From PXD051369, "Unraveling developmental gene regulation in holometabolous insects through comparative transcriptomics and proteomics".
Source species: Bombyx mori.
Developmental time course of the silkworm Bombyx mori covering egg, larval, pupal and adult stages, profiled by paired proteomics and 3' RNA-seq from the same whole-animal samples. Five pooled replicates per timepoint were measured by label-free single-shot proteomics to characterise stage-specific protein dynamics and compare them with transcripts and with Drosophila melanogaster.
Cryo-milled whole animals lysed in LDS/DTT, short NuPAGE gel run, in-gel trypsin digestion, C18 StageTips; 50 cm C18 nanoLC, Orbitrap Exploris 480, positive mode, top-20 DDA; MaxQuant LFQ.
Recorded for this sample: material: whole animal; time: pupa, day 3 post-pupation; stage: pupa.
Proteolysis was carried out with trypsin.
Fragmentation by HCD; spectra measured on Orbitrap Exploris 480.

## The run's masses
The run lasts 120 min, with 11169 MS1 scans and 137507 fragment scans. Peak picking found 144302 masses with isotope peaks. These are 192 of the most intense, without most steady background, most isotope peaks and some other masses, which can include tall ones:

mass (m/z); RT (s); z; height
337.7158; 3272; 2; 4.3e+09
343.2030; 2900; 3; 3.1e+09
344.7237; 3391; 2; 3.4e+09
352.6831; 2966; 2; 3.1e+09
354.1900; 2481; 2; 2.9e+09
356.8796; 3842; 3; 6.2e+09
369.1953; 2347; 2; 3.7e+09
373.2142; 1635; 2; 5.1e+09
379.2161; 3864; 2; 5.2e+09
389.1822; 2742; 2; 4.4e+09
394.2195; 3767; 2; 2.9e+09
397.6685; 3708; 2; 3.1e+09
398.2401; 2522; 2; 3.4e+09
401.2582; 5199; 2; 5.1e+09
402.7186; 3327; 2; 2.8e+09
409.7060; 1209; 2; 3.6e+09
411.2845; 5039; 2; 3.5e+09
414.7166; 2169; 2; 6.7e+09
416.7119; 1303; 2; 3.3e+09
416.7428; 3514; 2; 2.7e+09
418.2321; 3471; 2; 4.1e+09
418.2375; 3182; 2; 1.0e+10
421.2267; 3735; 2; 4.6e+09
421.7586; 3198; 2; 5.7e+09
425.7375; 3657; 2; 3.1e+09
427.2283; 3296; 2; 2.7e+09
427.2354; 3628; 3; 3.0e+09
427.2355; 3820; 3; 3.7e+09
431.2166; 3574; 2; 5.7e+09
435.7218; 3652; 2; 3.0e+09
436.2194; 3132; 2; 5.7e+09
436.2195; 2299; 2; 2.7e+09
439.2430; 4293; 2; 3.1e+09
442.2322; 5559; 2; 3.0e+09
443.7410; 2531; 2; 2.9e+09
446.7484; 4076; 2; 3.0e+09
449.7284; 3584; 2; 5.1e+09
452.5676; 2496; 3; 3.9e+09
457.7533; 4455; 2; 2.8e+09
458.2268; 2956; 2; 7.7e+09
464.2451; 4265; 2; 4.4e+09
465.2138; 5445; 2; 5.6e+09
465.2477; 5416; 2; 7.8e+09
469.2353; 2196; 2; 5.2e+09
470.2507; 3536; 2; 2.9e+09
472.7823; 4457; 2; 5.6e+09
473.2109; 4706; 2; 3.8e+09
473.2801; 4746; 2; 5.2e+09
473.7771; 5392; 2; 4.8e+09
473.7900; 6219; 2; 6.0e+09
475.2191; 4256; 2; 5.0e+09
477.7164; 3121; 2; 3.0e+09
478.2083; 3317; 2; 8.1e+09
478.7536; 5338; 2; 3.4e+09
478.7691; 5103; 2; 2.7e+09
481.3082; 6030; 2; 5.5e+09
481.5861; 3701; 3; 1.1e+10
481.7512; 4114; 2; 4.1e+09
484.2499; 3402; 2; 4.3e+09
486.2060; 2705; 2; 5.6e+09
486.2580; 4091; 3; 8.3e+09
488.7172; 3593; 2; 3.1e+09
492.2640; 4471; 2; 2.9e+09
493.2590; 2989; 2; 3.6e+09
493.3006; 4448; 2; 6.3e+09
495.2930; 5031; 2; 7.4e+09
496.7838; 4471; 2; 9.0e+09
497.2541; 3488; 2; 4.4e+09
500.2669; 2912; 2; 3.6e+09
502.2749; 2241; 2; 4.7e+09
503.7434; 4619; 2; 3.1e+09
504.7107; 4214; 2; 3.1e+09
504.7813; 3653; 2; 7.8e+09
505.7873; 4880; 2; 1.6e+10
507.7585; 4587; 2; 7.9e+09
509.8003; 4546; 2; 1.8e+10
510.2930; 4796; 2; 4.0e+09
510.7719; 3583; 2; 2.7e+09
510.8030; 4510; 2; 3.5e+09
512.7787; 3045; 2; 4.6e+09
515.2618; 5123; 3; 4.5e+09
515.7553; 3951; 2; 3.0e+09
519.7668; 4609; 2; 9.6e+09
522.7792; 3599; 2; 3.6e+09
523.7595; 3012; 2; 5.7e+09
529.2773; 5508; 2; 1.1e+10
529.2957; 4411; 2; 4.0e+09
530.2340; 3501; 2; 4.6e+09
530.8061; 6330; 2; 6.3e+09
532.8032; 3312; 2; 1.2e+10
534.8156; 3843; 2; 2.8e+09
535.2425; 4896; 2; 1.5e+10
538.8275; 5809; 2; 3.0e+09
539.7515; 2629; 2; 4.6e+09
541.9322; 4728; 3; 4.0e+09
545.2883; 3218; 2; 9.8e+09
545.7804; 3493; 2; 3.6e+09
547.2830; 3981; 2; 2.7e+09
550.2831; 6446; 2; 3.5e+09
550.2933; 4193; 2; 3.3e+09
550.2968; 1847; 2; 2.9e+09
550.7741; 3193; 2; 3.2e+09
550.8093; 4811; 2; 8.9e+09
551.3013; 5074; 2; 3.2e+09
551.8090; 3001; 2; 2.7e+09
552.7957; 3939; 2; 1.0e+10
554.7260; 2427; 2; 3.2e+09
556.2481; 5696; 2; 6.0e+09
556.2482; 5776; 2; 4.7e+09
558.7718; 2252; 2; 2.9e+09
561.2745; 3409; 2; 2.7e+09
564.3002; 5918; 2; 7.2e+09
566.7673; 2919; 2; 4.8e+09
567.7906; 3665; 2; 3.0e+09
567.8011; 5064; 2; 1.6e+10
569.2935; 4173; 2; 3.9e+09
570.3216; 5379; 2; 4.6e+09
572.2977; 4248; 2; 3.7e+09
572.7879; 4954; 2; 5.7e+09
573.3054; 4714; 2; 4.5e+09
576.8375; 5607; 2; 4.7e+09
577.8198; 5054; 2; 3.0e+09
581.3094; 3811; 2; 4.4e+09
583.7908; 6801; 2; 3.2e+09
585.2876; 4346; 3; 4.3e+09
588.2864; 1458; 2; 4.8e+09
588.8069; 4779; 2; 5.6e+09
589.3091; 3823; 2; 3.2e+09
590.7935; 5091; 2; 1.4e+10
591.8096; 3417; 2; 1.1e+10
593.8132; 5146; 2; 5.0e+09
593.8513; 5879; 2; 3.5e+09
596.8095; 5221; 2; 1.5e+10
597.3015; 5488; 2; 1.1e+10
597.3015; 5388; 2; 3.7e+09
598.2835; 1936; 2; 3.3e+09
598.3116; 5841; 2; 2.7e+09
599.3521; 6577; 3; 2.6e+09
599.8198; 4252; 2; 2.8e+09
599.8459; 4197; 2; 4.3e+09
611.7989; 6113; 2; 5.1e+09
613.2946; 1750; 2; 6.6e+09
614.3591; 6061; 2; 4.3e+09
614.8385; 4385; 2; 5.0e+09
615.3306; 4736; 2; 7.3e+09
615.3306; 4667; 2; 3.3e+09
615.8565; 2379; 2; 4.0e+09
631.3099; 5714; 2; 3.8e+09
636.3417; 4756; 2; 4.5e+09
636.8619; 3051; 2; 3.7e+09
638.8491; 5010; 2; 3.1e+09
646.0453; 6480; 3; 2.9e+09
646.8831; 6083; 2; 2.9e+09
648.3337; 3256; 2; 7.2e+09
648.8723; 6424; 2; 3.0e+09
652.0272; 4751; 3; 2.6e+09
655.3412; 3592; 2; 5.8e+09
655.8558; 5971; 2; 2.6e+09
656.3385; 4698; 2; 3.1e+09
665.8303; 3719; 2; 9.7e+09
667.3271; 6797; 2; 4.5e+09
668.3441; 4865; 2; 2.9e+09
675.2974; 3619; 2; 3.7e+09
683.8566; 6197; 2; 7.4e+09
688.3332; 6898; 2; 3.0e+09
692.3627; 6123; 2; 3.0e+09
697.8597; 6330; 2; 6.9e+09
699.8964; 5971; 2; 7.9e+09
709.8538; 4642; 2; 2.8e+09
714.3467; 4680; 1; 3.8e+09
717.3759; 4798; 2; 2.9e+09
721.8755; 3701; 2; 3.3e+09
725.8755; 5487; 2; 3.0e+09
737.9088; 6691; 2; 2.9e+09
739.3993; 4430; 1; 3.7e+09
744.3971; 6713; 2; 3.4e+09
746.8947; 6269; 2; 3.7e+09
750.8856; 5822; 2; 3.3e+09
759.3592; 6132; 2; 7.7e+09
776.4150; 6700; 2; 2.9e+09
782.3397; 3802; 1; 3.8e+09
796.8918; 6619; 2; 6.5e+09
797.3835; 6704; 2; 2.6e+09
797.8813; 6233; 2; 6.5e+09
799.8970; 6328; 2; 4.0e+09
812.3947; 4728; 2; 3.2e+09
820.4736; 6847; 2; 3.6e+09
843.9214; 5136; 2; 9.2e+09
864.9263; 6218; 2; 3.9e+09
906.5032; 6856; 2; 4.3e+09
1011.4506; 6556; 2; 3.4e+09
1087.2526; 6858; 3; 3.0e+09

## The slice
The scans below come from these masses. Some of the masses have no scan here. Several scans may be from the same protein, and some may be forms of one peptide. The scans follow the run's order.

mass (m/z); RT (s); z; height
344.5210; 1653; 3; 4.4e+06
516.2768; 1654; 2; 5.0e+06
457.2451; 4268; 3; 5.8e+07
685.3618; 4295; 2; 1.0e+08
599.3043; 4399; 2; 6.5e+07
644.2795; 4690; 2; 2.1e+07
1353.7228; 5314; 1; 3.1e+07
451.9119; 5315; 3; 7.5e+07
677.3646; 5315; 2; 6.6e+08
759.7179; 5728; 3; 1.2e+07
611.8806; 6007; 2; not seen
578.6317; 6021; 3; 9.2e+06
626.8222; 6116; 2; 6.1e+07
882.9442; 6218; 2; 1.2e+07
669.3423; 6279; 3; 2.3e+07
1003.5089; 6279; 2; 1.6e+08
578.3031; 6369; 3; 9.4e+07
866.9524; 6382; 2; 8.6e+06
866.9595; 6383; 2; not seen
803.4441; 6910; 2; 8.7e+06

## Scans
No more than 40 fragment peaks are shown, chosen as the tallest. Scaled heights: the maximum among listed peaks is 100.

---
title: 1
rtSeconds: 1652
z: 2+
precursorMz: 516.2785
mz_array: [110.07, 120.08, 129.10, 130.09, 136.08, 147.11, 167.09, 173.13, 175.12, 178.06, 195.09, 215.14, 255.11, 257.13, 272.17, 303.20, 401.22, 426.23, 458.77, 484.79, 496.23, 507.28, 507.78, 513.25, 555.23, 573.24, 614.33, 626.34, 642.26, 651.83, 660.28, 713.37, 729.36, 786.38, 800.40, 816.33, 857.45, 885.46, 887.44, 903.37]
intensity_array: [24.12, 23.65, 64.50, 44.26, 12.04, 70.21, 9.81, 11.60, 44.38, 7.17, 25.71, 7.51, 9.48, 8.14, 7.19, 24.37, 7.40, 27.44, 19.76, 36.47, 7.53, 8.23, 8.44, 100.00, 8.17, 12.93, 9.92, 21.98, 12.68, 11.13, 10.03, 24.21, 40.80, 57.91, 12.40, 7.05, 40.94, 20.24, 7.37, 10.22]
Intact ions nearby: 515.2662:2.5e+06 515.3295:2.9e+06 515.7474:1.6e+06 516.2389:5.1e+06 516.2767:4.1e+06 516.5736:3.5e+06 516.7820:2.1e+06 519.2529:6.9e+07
Fragment annotation: y1-H2O 129.10, y1-NH3 130.09, y1 147.11, b2-NH3 255.11, y3 303.20, y9^2 458.77, p-H2O^2 507.28, p-H2O^2 isotope 507.78, b6 614.33, b7 729.36, b8 786.38
Suggested sequence: DRITAGDGVK, 99%
Another precursor seems to contribute: GHSGSFSSSSISGGHR, charge 3, m/z 516.24; its peaks: y1 175.12, b2 195.09, y5 513.25, b6 573.24, y6 626.34, b7 660.28, y7 713.37, y8 800.40, y9 887.44

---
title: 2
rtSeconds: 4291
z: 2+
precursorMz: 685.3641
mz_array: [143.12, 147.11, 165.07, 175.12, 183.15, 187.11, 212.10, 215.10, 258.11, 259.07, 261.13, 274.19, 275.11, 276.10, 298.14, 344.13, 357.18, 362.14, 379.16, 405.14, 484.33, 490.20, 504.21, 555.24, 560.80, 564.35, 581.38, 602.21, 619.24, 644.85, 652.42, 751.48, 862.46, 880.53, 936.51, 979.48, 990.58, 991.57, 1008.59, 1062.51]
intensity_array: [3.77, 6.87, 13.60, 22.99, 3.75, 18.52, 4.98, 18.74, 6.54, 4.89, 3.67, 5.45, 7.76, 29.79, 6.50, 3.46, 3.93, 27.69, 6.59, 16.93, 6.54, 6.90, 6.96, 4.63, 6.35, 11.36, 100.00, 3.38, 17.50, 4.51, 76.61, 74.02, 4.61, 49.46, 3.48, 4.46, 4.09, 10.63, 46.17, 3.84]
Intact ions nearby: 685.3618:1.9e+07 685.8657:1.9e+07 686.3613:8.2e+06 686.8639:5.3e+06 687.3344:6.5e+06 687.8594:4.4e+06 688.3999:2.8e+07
Fragment annotation: y1 175.12, a2 187.11, b2 215.10, y2 274.19, internal-M[Oxidation]Q 276.10, b3-CH4SO 298.14, b3-H2O 344.13, internal-QEV 357.18, b3 362.14, internal-M[Oxidation]QE 405.14, y4 484.33, b4 490.20, internal-VM[Oxidation]QE 504.21, b5-CH4SO 555.24, y5-NH3 564.35, y5 581.38, b5-NH3 602.21, b5 619.24, y6 652.42, y7 751.48, y8 880.53, y9-H2O 990.58, y9-NH3 991.57, y9 1008.59
Suggested sequence: DVM[Oxidation]QEVAPPIVR, 99%

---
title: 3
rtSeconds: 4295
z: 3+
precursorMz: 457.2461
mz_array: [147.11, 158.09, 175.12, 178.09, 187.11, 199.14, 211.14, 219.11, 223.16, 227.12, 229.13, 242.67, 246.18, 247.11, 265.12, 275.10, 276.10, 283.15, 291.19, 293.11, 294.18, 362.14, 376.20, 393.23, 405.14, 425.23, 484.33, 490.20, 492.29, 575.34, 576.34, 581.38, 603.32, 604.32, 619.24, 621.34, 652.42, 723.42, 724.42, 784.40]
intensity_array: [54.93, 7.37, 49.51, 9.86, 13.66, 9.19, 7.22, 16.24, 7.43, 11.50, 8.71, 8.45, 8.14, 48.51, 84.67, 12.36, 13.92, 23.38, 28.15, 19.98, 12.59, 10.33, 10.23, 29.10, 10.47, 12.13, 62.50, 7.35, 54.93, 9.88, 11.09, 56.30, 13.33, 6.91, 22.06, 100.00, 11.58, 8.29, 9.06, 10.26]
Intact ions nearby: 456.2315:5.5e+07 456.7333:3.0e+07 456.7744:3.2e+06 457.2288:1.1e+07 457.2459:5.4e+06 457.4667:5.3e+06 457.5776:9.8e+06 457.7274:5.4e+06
Same neutral mass as scan 2, at another charge and at about the same time. Recurring here: that scan's b3, b4, b5, y1, y4, y5 and y6.
Fragment annotation: y1-NH3 158.09, y1 175.12, a2 187.11, y4^2 242.67, y5^2 291.19, b3 362.14, internal-M[Oxidation]QE 405.14, y4 484.33, b4 490.20, y5 581.38, b5 619.24, y6 652.42
Suggested sequence: DVM[Oxidation]QEVAPPIVR, 90%

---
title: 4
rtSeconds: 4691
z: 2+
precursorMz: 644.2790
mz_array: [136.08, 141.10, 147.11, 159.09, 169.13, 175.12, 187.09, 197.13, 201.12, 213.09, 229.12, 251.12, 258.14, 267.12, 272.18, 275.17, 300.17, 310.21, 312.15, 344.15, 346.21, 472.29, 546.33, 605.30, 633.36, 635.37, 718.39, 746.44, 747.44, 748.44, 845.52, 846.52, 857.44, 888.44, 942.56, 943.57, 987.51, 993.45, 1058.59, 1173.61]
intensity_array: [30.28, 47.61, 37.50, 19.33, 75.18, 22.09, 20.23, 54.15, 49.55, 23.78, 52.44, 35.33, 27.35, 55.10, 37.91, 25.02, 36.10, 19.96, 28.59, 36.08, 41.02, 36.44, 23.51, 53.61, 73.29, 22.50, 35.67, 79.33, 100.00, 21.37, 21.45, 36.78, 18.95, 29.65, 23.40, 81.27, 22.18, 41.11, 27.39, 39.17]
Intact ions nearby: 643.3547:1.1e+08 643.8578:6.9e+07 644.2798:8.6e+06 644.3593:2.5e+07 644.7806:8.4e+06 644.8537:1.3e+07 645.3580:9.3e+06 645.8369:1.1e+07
Fragment annotation: Y immonium 136.08, y1 175.12, a2 267.12, y5 605.30, y6 718.39, y8 993.45
Suggested sequence: MYC[Carbamidomethyl]DLPEFGR, 85%

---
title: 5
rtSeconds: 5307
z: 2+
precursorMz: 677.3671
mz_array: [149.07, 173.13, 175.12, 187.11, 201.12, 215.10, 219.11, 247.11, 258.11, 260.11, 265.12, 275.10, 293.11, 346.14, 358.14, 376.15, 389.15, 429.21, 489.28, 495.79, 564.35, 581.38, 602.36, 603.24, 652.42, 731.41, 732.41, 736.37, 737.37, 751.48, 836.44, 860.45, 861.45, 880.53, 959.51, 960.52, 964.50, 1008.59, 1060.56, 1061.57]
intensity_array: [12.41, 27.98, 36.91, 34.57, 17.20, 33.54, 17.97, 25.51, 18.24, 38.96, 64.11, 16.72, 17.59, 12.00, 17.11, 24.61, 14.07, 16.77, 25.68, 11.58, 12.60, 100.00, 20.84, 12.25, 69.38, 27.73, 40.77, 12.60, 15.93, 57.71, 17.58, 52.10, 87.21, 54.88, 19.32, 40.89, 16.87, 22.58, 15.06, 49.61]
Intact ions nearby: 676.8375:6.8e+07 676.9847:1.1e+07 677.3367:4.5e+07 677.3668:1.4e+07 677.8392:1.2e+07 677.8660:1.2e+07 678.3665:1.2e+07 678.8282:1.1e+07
Against scan 2, the neutral mass is about 15.99 Da lighter. Shared peaks include scan 2's b2, y1, y5, y6, y7, y8 and y9. Moved by the same mass: scan 2's b3 to 346.14, b5 to 603.24.
Fragment annotation: y1 175.12, a2 187.11, b2 215.10, b3 346.14, internal-MQE 389.15, y9-H2O^2 495.79, y5-NH3 564.35, y5 581.38, b5 603.24, y6 652.42, y7 751.48, y8 880.53, y9 1008.59
Suggested sequence: DVMQEVAPPIVR, 99%

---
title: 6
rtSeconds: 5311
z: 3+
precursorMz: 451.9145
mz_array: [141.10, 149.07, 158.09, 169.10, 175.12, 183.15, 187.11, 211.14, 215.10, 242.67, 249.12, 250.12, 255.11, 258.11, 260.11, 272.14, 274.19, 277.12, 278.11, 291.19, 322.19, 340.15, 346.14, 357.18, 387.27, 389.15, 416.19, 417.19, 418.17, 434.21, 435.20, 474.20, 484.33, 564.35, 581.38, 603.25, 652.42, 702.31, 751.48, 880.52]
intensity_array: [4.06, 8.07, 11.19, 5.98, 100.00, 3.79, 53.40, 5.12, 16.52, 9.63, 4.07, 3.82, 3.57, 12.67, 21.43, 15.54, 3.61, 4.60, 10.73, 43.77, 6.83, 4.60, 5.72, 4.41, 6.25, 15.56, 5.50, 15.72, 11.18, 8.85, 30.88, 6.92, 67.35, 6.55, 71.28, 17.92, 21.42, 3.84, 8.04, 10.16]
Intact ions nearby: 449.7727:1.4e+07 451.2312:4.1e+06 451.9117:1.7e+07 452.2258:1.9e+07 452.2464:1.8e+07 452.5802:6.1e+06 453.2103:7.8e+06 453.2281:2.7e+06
Same neutral mass as scan 5, in a different charge state and at about the same time. Recurring here: scan 5's b2, b3, b5, y1, y5, y6, y7 and y8.
Fragment annotation: internal-AP-CO 141.10, y1-NH3 158.09, internal-AP 169.10, y1 175.12, internal-PI-CO 183.15, a2 187.11, internal-PI 211.14, b2 215.10, y4^2 242.67, internal-QE 258.11, internal-MQ 260.11, y2 274.19, y5^2 291.19, b3 346.14, internal-QEV 357.18, y3 387.27, internal-MQE 389.15, b4 474.20, y4 484.33, y5-NH3 564.35, y5 581.38, b5 603.25, y6 652.42, b6 702.31, y7 751.48, y8 880.52
Suggested sequence: DVMQEVAPPIVR, 90%

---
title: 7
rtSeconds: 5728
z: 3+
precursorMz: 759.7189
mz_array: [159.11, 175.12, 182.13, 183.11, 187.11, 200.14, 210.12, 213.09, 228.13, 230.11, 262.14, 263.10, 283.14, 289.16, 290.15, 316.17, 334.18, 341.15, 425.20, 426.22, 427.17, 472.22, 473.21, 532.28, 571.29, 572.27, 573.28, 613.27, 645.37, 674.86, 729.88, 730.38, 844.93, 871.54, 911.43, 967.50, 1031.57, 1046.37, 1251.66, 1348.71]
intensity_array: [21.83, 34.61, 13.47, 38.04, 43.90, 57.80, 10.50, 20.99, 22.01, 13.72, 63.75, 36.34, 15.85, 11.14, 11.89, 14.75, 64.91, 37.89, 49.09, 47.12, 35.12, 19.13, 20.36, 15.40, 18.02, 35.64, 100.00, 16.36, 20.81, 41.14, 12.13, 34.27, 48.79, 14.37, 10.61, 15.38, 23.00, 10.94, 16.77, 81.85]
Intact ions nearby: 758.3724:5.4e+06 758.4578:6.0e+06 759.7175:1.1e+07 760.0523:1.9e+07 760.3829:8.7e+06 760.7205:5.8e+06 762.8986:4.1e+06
Fragment annotation: y1 175.12, a2 200.14, b2-H2O 210.12, internal-PD 213.09, b2 228.13, internal-FD 263.10, internal-PDQ 341.15, b4-H2O 472.22, b4-NH3 473.21, y4 532.28, b5-H2O 571.29, b5-NH3 572.27, y5 645.37, y11^2 674.86, y12-H2O^2 729.88, y12-NH3^2 730.38, y14^2 844.93, y7 871.54, b8-H2O 911.43, y8 1031.57, y10 1251.66, y11 1348.71
Suggested sequence: QVFDVPDQPGYC[Carbamidomethyl]LLLNKDR, 99%

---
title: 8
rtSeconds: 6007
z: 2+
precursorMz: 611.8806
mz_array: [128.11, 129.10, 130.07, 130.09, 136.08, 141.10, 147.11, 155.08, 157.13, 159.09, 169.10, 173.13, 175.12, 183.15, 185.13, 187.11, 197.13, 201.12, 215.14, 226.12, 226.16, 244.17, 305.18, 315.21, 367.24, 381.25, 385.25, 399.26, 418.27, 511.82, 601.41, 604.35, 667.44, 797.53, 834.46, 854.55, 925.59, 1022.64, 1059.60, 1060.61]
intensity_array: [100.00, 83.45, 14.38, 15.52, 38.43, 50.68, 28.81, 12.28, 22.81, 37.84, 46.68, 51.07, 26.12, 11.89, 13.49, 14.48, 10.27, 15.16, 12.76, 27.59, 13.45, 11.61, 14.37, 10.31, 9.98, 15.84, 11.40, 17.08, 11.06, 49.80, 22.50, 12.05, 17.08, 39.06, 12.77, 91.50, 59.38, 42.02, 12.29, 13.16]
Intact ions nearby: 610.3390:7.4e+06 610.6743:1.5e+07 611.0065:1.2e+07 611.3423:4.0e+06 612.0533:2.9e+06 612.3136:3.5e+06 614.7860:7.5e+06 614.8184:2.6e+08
Fragment annotation: a2 173.13, y1 175.12, b2 201.12, internal-PAG 226.12, y7^2 399.26, y10^2 511.82, y5 601.41, b7-H2O 604.35, y7 797.53, y8 854.55, y9 925.59, y10 1022.64
Suggested sequence: SLPAGPVTLVLR, 99%

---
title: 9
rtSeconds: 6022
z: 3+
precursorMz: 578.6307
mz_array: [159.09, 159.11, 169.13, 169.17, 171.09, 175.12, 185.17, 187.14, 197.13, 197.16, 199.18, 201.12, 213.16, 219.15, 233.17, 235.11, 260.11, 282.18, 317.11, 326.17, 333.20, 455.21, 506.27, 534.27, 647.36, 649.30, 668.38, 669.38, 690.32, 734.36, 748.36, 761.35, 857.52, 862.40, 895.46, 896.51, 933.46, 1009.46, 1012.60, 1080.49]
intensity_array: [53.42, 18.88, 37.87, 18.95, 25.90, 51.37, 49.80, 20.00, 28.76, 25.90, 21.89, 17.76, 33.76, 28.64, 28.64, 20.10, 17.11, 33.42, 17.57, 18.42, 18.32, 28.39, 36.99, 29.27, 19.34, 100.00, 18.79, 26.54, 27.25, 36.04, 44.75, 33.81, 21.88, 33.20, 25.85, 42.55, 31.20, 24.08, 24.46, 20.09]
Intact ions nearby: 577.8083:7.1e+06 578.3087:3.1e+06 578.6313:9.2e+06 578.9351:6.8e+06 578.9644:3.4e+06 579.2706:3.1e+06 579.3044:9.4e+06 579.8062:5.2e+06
Fragment annotation: W immonium 159.09, a2 185.17, b2 213.16, internal-N[Deamidated]SN 317.11, internal-PVE 326.17, y2 333.20, internal-PVEE 455.21, y4 534.27, y5 649.30, y6 748.36
Suggested sequence: VLATPVEEFVN[Deamidated]SNWK, 85%

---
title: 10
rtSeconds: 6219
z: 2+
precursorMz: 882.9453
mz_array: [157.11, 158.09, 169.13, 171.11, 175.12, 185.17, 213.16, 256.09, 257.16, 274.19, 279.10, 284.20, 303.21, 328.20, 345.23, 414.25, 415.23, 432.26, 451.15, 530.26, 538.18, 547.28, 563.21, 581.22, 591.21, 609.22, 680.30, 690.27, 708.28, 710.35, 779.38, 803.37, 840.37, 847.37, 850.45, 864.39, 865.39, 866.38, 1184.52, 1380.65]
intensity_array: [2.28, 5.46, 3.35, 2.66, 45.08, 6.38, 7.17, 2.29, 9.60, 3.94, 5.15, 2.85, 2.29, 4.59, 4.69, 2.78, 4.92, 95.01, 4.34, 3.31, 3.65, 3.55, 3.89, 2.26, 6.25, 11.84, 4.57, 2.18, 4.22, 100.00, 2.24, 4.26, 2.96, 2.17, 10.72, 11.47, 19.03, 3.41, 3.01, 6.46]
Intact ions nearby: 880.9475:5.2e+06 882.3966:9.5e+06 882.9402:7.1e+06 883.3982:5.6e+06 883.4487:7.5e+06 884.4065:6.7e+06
Fragment annotation: none made
Suggested sequence: unknown

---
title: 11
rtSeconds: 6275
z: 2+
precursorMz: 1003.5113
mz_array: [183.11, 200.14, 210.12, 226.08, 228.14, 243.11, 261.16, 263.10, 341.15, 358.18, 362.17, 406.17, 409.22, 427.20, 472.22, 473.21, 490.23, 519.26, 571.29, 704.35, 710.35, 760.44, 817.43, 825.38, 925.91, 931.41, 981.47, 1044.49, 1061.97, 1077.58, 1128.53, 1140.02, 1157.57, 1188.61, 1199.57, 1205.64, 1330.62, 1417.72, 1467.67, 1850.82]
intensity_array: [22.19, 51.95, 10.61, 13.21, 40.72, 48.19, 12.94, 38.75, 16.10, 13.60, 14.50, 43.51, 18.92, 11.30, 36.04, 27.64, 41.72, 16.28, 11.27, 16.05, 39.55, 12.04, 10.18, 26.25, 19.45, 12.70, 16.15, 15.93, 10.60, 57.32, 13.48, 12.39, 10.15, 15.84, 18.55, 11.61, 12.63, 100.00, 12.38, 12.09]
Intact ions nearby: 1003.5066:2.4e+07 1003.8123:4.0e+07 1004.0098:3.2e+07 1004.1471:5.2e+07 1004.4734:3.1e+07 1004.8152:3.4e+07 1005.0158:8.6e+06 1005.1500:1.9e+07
Against scan 7, this peptide measures about 271.13 Da lighter. The peaks in common include scan 7's b2. Moved by the same mass: that scan's y4 to 261.16 (y2 here), y8 to 760.44 (y6 here), y11 to 1077.58 (y9 here).
Fragment annotation: a2 200.14, b2-H2O 210.12, b2 228.14, y2 261.16, internal-FD 263.10, internal-PDQ 341.15, b3-NH3 358.18, internal-VFD 362.17, b4-H2O 472.22, b4-NH3 473.21, b4 490.23, b5-H2O 571.29, internal-PGYC[Carbamidomethyl]LL 704.35, y6 760.44, y9 1077.58, y10-NH3 1188.61, y10 1205.64, y12 1417.72
Suggested sequence: QVFDVPDQPGYC[Carbamidomethyl]LLLNK, 90%

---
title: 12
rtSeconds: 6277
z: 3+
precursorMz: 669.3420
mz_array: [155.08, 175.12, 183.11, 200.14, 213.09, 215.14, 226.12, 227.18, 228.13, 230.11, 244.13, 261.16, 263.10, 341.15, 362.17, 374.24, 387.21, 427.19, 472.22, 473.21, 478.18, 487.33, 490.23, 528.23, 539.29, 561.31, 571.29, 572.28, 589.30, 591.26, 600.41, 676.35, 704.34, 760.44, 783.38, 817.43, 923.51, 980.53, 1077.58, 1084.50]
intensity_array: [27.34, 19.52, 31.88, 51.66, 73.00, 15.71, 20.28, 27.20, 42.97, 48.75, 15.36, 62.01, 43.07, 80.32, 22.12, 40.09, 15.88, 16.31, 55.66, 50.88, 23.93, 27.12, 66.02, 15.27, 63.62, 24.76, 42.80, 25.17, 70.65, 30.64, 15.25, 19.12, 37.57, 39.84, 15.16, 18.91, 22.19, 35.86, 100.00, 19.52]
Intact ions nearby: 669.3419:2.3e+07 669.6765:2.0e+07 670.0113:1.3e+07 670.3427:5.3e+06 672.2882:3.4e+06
Same neutral mass as scan 11, in a different charge state and at about the same time. Shared peaks include that scan's b2, b4, y2, y6 and y9.
Fragment annotation: internal-PG 155.08, a2 200.14, internal-PD 213.09, internal-QP 226.12, internal-LL 227.18, b2 228.13, y2-NH3 244.13, y2 261.16, internal-FD 263.10, internal-PDQ 341.15, internal-VFD 362.17, y3 374.24, b4-H2O 472.22, b4-NH3 473.21, internal-PGYC[Carbamidomethyl] 478.18, y4 487.33, b4 490.23, y9^2 539.29, a5 561.31, b5-H2O 571.29, b5 589.30, internal-PGYC[Carbamidomethyl]L 591.26, y5 600.41, internal-PGYC[Carbamidomethyl]LL 704.34, y6 760.44, y7 923.51, y8 980.53, y9 1077.58
Suggested sequence: QVFDVPDQPGYC[Carbamidomethyl]LLLNK, 99%

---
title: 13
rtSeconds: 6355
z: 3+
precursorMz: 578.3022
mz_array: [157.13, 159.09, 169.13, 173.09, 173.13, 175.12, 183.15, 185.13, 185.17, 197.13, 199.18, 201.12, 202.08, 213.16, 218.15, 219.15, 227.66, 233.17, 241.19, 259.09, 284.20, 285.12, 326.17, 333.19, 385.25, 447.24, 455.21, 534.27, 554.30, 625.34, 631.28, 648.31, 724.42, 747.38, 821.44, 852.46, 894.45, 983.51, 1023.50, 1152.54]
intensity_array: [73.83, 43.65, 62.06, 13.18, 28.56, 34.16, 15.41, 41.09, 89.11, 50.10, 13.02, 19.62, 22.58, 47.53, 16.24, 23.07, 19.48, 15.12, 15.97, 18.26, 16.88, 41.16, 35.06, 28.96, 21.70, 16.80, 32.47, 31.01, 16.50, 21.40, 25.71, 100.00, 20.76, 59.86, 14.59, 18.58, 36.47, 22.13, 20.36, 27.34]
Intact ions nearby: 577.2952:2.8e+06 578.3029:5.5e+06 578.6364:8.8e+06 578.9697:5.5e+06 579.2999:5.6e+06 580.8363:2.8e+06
Compared with scan 9, the neutral mass is about 0.99 Da lighter. Shared peaks include scan 9's b2, y2 and y4. Shifted by that mass: that scan's y5 to 648.31, y6 to 747.38.
Fragment annotation: internal-LA-CO 157.13, W immonium 159.09, internal-PV-CO 169.13, internal-AT 173.09, internal-LA 185.13, a2 185.17, internal-PV 197.13, internal-NS 202.08, b2 213.16, b3 284.20, internal-PVE 326.17, y2 333.19, b4 385.25, y3 447.24, internal-PVEE 455.21, y4 534.27, y5-NH3 631.28, y5 648.31, y6 747.38, b8-H2O 821.44, y7 894.45, y8 1023.50, y9 1152.54
Suggested sequence: VLATPVEEFVNSNWK, 99%

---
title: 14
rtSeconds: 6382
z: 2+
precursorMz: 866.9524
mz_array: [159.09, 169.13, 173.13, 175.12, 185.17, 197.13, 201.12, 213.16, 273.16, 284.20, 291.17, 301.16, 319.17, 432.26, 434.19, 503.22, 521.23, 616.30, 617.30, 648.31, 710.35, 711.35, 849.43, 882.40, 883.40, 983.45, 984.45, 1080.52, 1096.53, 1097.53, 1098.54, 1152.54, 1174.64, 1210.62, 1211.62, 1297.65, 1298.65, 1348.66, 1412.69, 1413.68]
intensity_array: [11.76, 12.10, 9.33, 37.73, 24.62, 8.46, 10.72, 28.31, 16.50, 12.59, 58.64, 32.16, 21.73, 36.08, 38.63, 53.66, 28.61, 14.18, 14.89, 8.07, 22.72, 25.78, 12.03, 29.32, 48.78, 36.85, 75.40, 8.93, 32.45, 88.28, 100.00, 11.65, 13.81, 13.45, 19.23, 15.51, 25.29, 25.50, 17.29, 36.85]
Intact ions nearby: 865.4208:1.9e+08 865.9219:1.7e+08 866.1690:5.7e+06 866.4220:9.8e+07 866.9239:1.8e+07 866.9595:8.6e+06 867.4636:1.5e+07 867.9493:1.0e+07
The same neutral mass as scan 13, at another charge and at about the same time. Recurring here: that scan's b2, b3, y5 and y9.
Fragment annotation: W immonium 159.09, a2 185.17, b2 213.16, b3 284.20, y10-H2O^2 617.30, y5 648.31, y9 1152.54, y11 1348.66
Suggested sequence: VLATPVEEFVNSNWK, 90%

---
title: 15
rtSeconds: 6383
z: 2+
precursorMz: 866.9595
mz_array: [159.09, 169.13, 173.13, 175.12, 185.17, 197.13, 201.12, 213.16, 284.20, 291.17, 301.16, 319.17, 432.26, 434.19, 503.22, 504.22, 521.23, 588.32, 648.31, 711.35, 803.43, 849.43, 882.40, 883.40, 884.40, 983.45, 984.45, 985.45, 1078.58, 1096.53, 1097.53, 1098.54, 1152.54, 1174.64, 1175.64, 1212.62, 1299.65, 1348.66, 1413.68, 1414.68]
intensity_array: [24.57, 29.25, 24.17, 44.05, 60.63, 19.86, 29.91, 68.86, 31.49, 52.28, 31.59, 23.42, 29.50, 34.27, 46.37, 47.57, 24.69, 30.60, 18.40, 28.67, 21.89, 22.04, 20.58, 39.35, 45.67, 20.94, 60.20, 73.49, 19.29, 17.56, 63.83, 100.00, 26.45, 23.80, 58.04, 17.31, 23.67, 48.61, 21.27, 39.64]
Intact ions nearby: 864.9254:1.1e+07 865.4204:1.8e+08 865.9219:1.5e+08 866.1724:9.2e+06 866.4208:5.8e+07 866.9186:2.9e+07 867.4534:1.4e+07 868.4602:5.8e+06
Same precursor as scan 14 and at about the same time. Shared peaks include scan 14's b2, b3, y5, y9 and y11.
Fragment annotation: W immonium 159.09, a2 185.17, b2 213.16, b3 284.20, y5 648.31, y9 1152.54, y11 1348.66
Suggested sequence: VLATPVEEFVNSNWK, 70%

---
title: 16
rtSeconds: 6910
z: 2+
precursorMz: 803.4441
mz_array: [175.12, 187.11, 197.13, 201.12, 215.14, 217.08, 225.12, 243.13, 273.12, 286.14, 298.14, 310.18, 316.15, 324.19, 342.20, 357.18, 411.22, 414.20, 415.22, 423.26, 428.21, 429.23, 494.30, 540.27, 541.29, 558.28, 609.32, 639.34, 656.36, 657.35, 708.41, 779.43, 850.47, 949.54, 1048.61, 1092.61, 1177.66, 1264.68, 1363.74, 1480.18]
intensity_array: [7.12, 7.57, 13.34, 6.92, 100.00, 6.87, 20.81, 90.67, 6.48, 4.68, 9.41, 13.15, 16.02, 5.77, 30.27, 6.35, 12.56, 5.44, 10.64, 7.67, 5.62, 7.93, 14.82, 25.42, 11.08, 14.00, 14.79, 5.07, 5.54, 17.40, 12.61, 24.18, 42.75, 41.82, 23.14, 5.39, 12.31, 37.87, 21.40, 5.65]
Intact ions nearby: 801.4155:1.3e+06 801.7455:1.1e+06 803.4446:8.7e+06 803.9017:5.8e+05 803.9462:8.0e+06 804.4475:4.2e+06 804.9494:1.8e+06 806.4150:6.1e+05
Fragment annotation: internal-VS 187.11, a2 215.14, internal-SE 217.08, b2-H2O 225.12, b2 243.13, internal-AVD 286.14, internal-VSE-H2O 298.14, y2 310.18, internal-VSE 316.15, b3-H2O 324.19, b3 342.20, internal-AAVD 357.18, b4-H2O 411.22, internal-VSEV 415.22, y3 423.26, b4 429.23, y4 494.30, b5-H2O 540.27, b5 558.28, y5 609.32, b6 657.35, y7 779.43, y8 850.47, y9 949.54, y10 1048.61, y11 1177.66, y12 1264.68, y13 1363.74
Suggested sequence: [Acetyl]-SIVSEVVAAVDALYK, 80%

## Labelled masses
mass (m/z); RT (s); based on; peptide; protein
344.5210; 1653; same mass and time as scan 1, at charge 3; DRITAGDGVK; Phosphoribosylaminoimidazole carboxylase (Q1HQ66)
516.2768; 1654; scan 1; DRITAGDGVK; Phosphoribosylaminoimidazole carboxylase (Q1HQ66)
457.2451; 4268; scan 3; DVM[Oxidation]QEVAPPIVR; Juvenile hormone binding protein (Q402D8)
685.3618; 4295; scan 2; DVM[Oxidation]QEVAPPIVR; Juvenile hormone binding protein (Q402D8)
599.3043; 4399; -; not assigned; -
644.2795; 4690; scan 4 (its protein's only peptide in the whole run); MYC[Carbamidomethyl]DLPEFGR; Uncharacterized protein (A0A8R1WKL3) (rests on one peptide)
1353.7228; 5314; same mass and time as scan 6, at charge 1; DVMQEVAPPIVR; Juvenile hormone binding protein (Q402D8)
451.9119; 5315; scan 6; DVMQEVAPPIVR; Juvenile hormone binding protein (Q402D8)
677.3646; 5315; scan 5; DVMQEVAPPIVR; Juvenile hormone binding protein (Q402D8)
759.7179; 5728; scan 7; QVFDVPDQPGYC[Carbamidomethyl]LLLNKDR; Phosphoribosylaminoimidazole carboxylase (Q1HQ66)
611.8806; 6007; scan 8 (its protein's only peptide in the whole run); SLPAGPVTLVLR; PDZ domain-containing protein (A0A8R2AJK8) (rests on one peptide)
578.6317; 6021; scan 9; VLATPVEEFVN[Deamidated]SNWK; Juvenile hormone binding protein (Q402D8)
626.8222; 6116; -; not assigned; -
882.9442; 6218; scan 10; not assigned; -
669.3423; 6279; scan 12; QVFDVPDQPGYC[Carbamidomethyl]LLLNK; Phosphoribosylaminoimidazole carboxylase (Q1HQ66)
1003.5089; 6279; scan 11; QVFDVPDQPGYC[Carbamidomethyl]LLLNK; Phosphoribosylaminoimidazole carboxylase (Q1HQ66)
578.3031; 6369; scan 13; VLATPVEEFVNSNWK; Juvenile hormone binding protein (Q402D8)
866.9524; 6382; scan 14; VLATPVEEFVNSNWK; Juvenile hormone binding protein (Q402D8)
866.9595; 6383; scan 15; VLATPVEEFVNSNWK (uncertain); Juvenile hormone binding protein (Q402D8), if the peptide is right
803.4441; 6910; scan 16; [Acetyl]-SIVSEVVAAVDALYK (uncertain); Juvenile hormone binding protein (Q402D8), if the peptide is right

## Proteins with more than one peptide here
- Scans 1, 7, 11 and 12: 3 peptides of Phosphoribosylaminoimidazole carboxylase (732910, Q1HQ66). These scans cover residues 23-49 of its 425 residues.
- Scans 2, 3, 5, 6, 9, 13 and 14: 2 peptides of Juvenile hormone binding protein (an0128, Q402D8). These scans cover residues 186-212 of its 237 residues. Scans 15 and 16 may belong here too.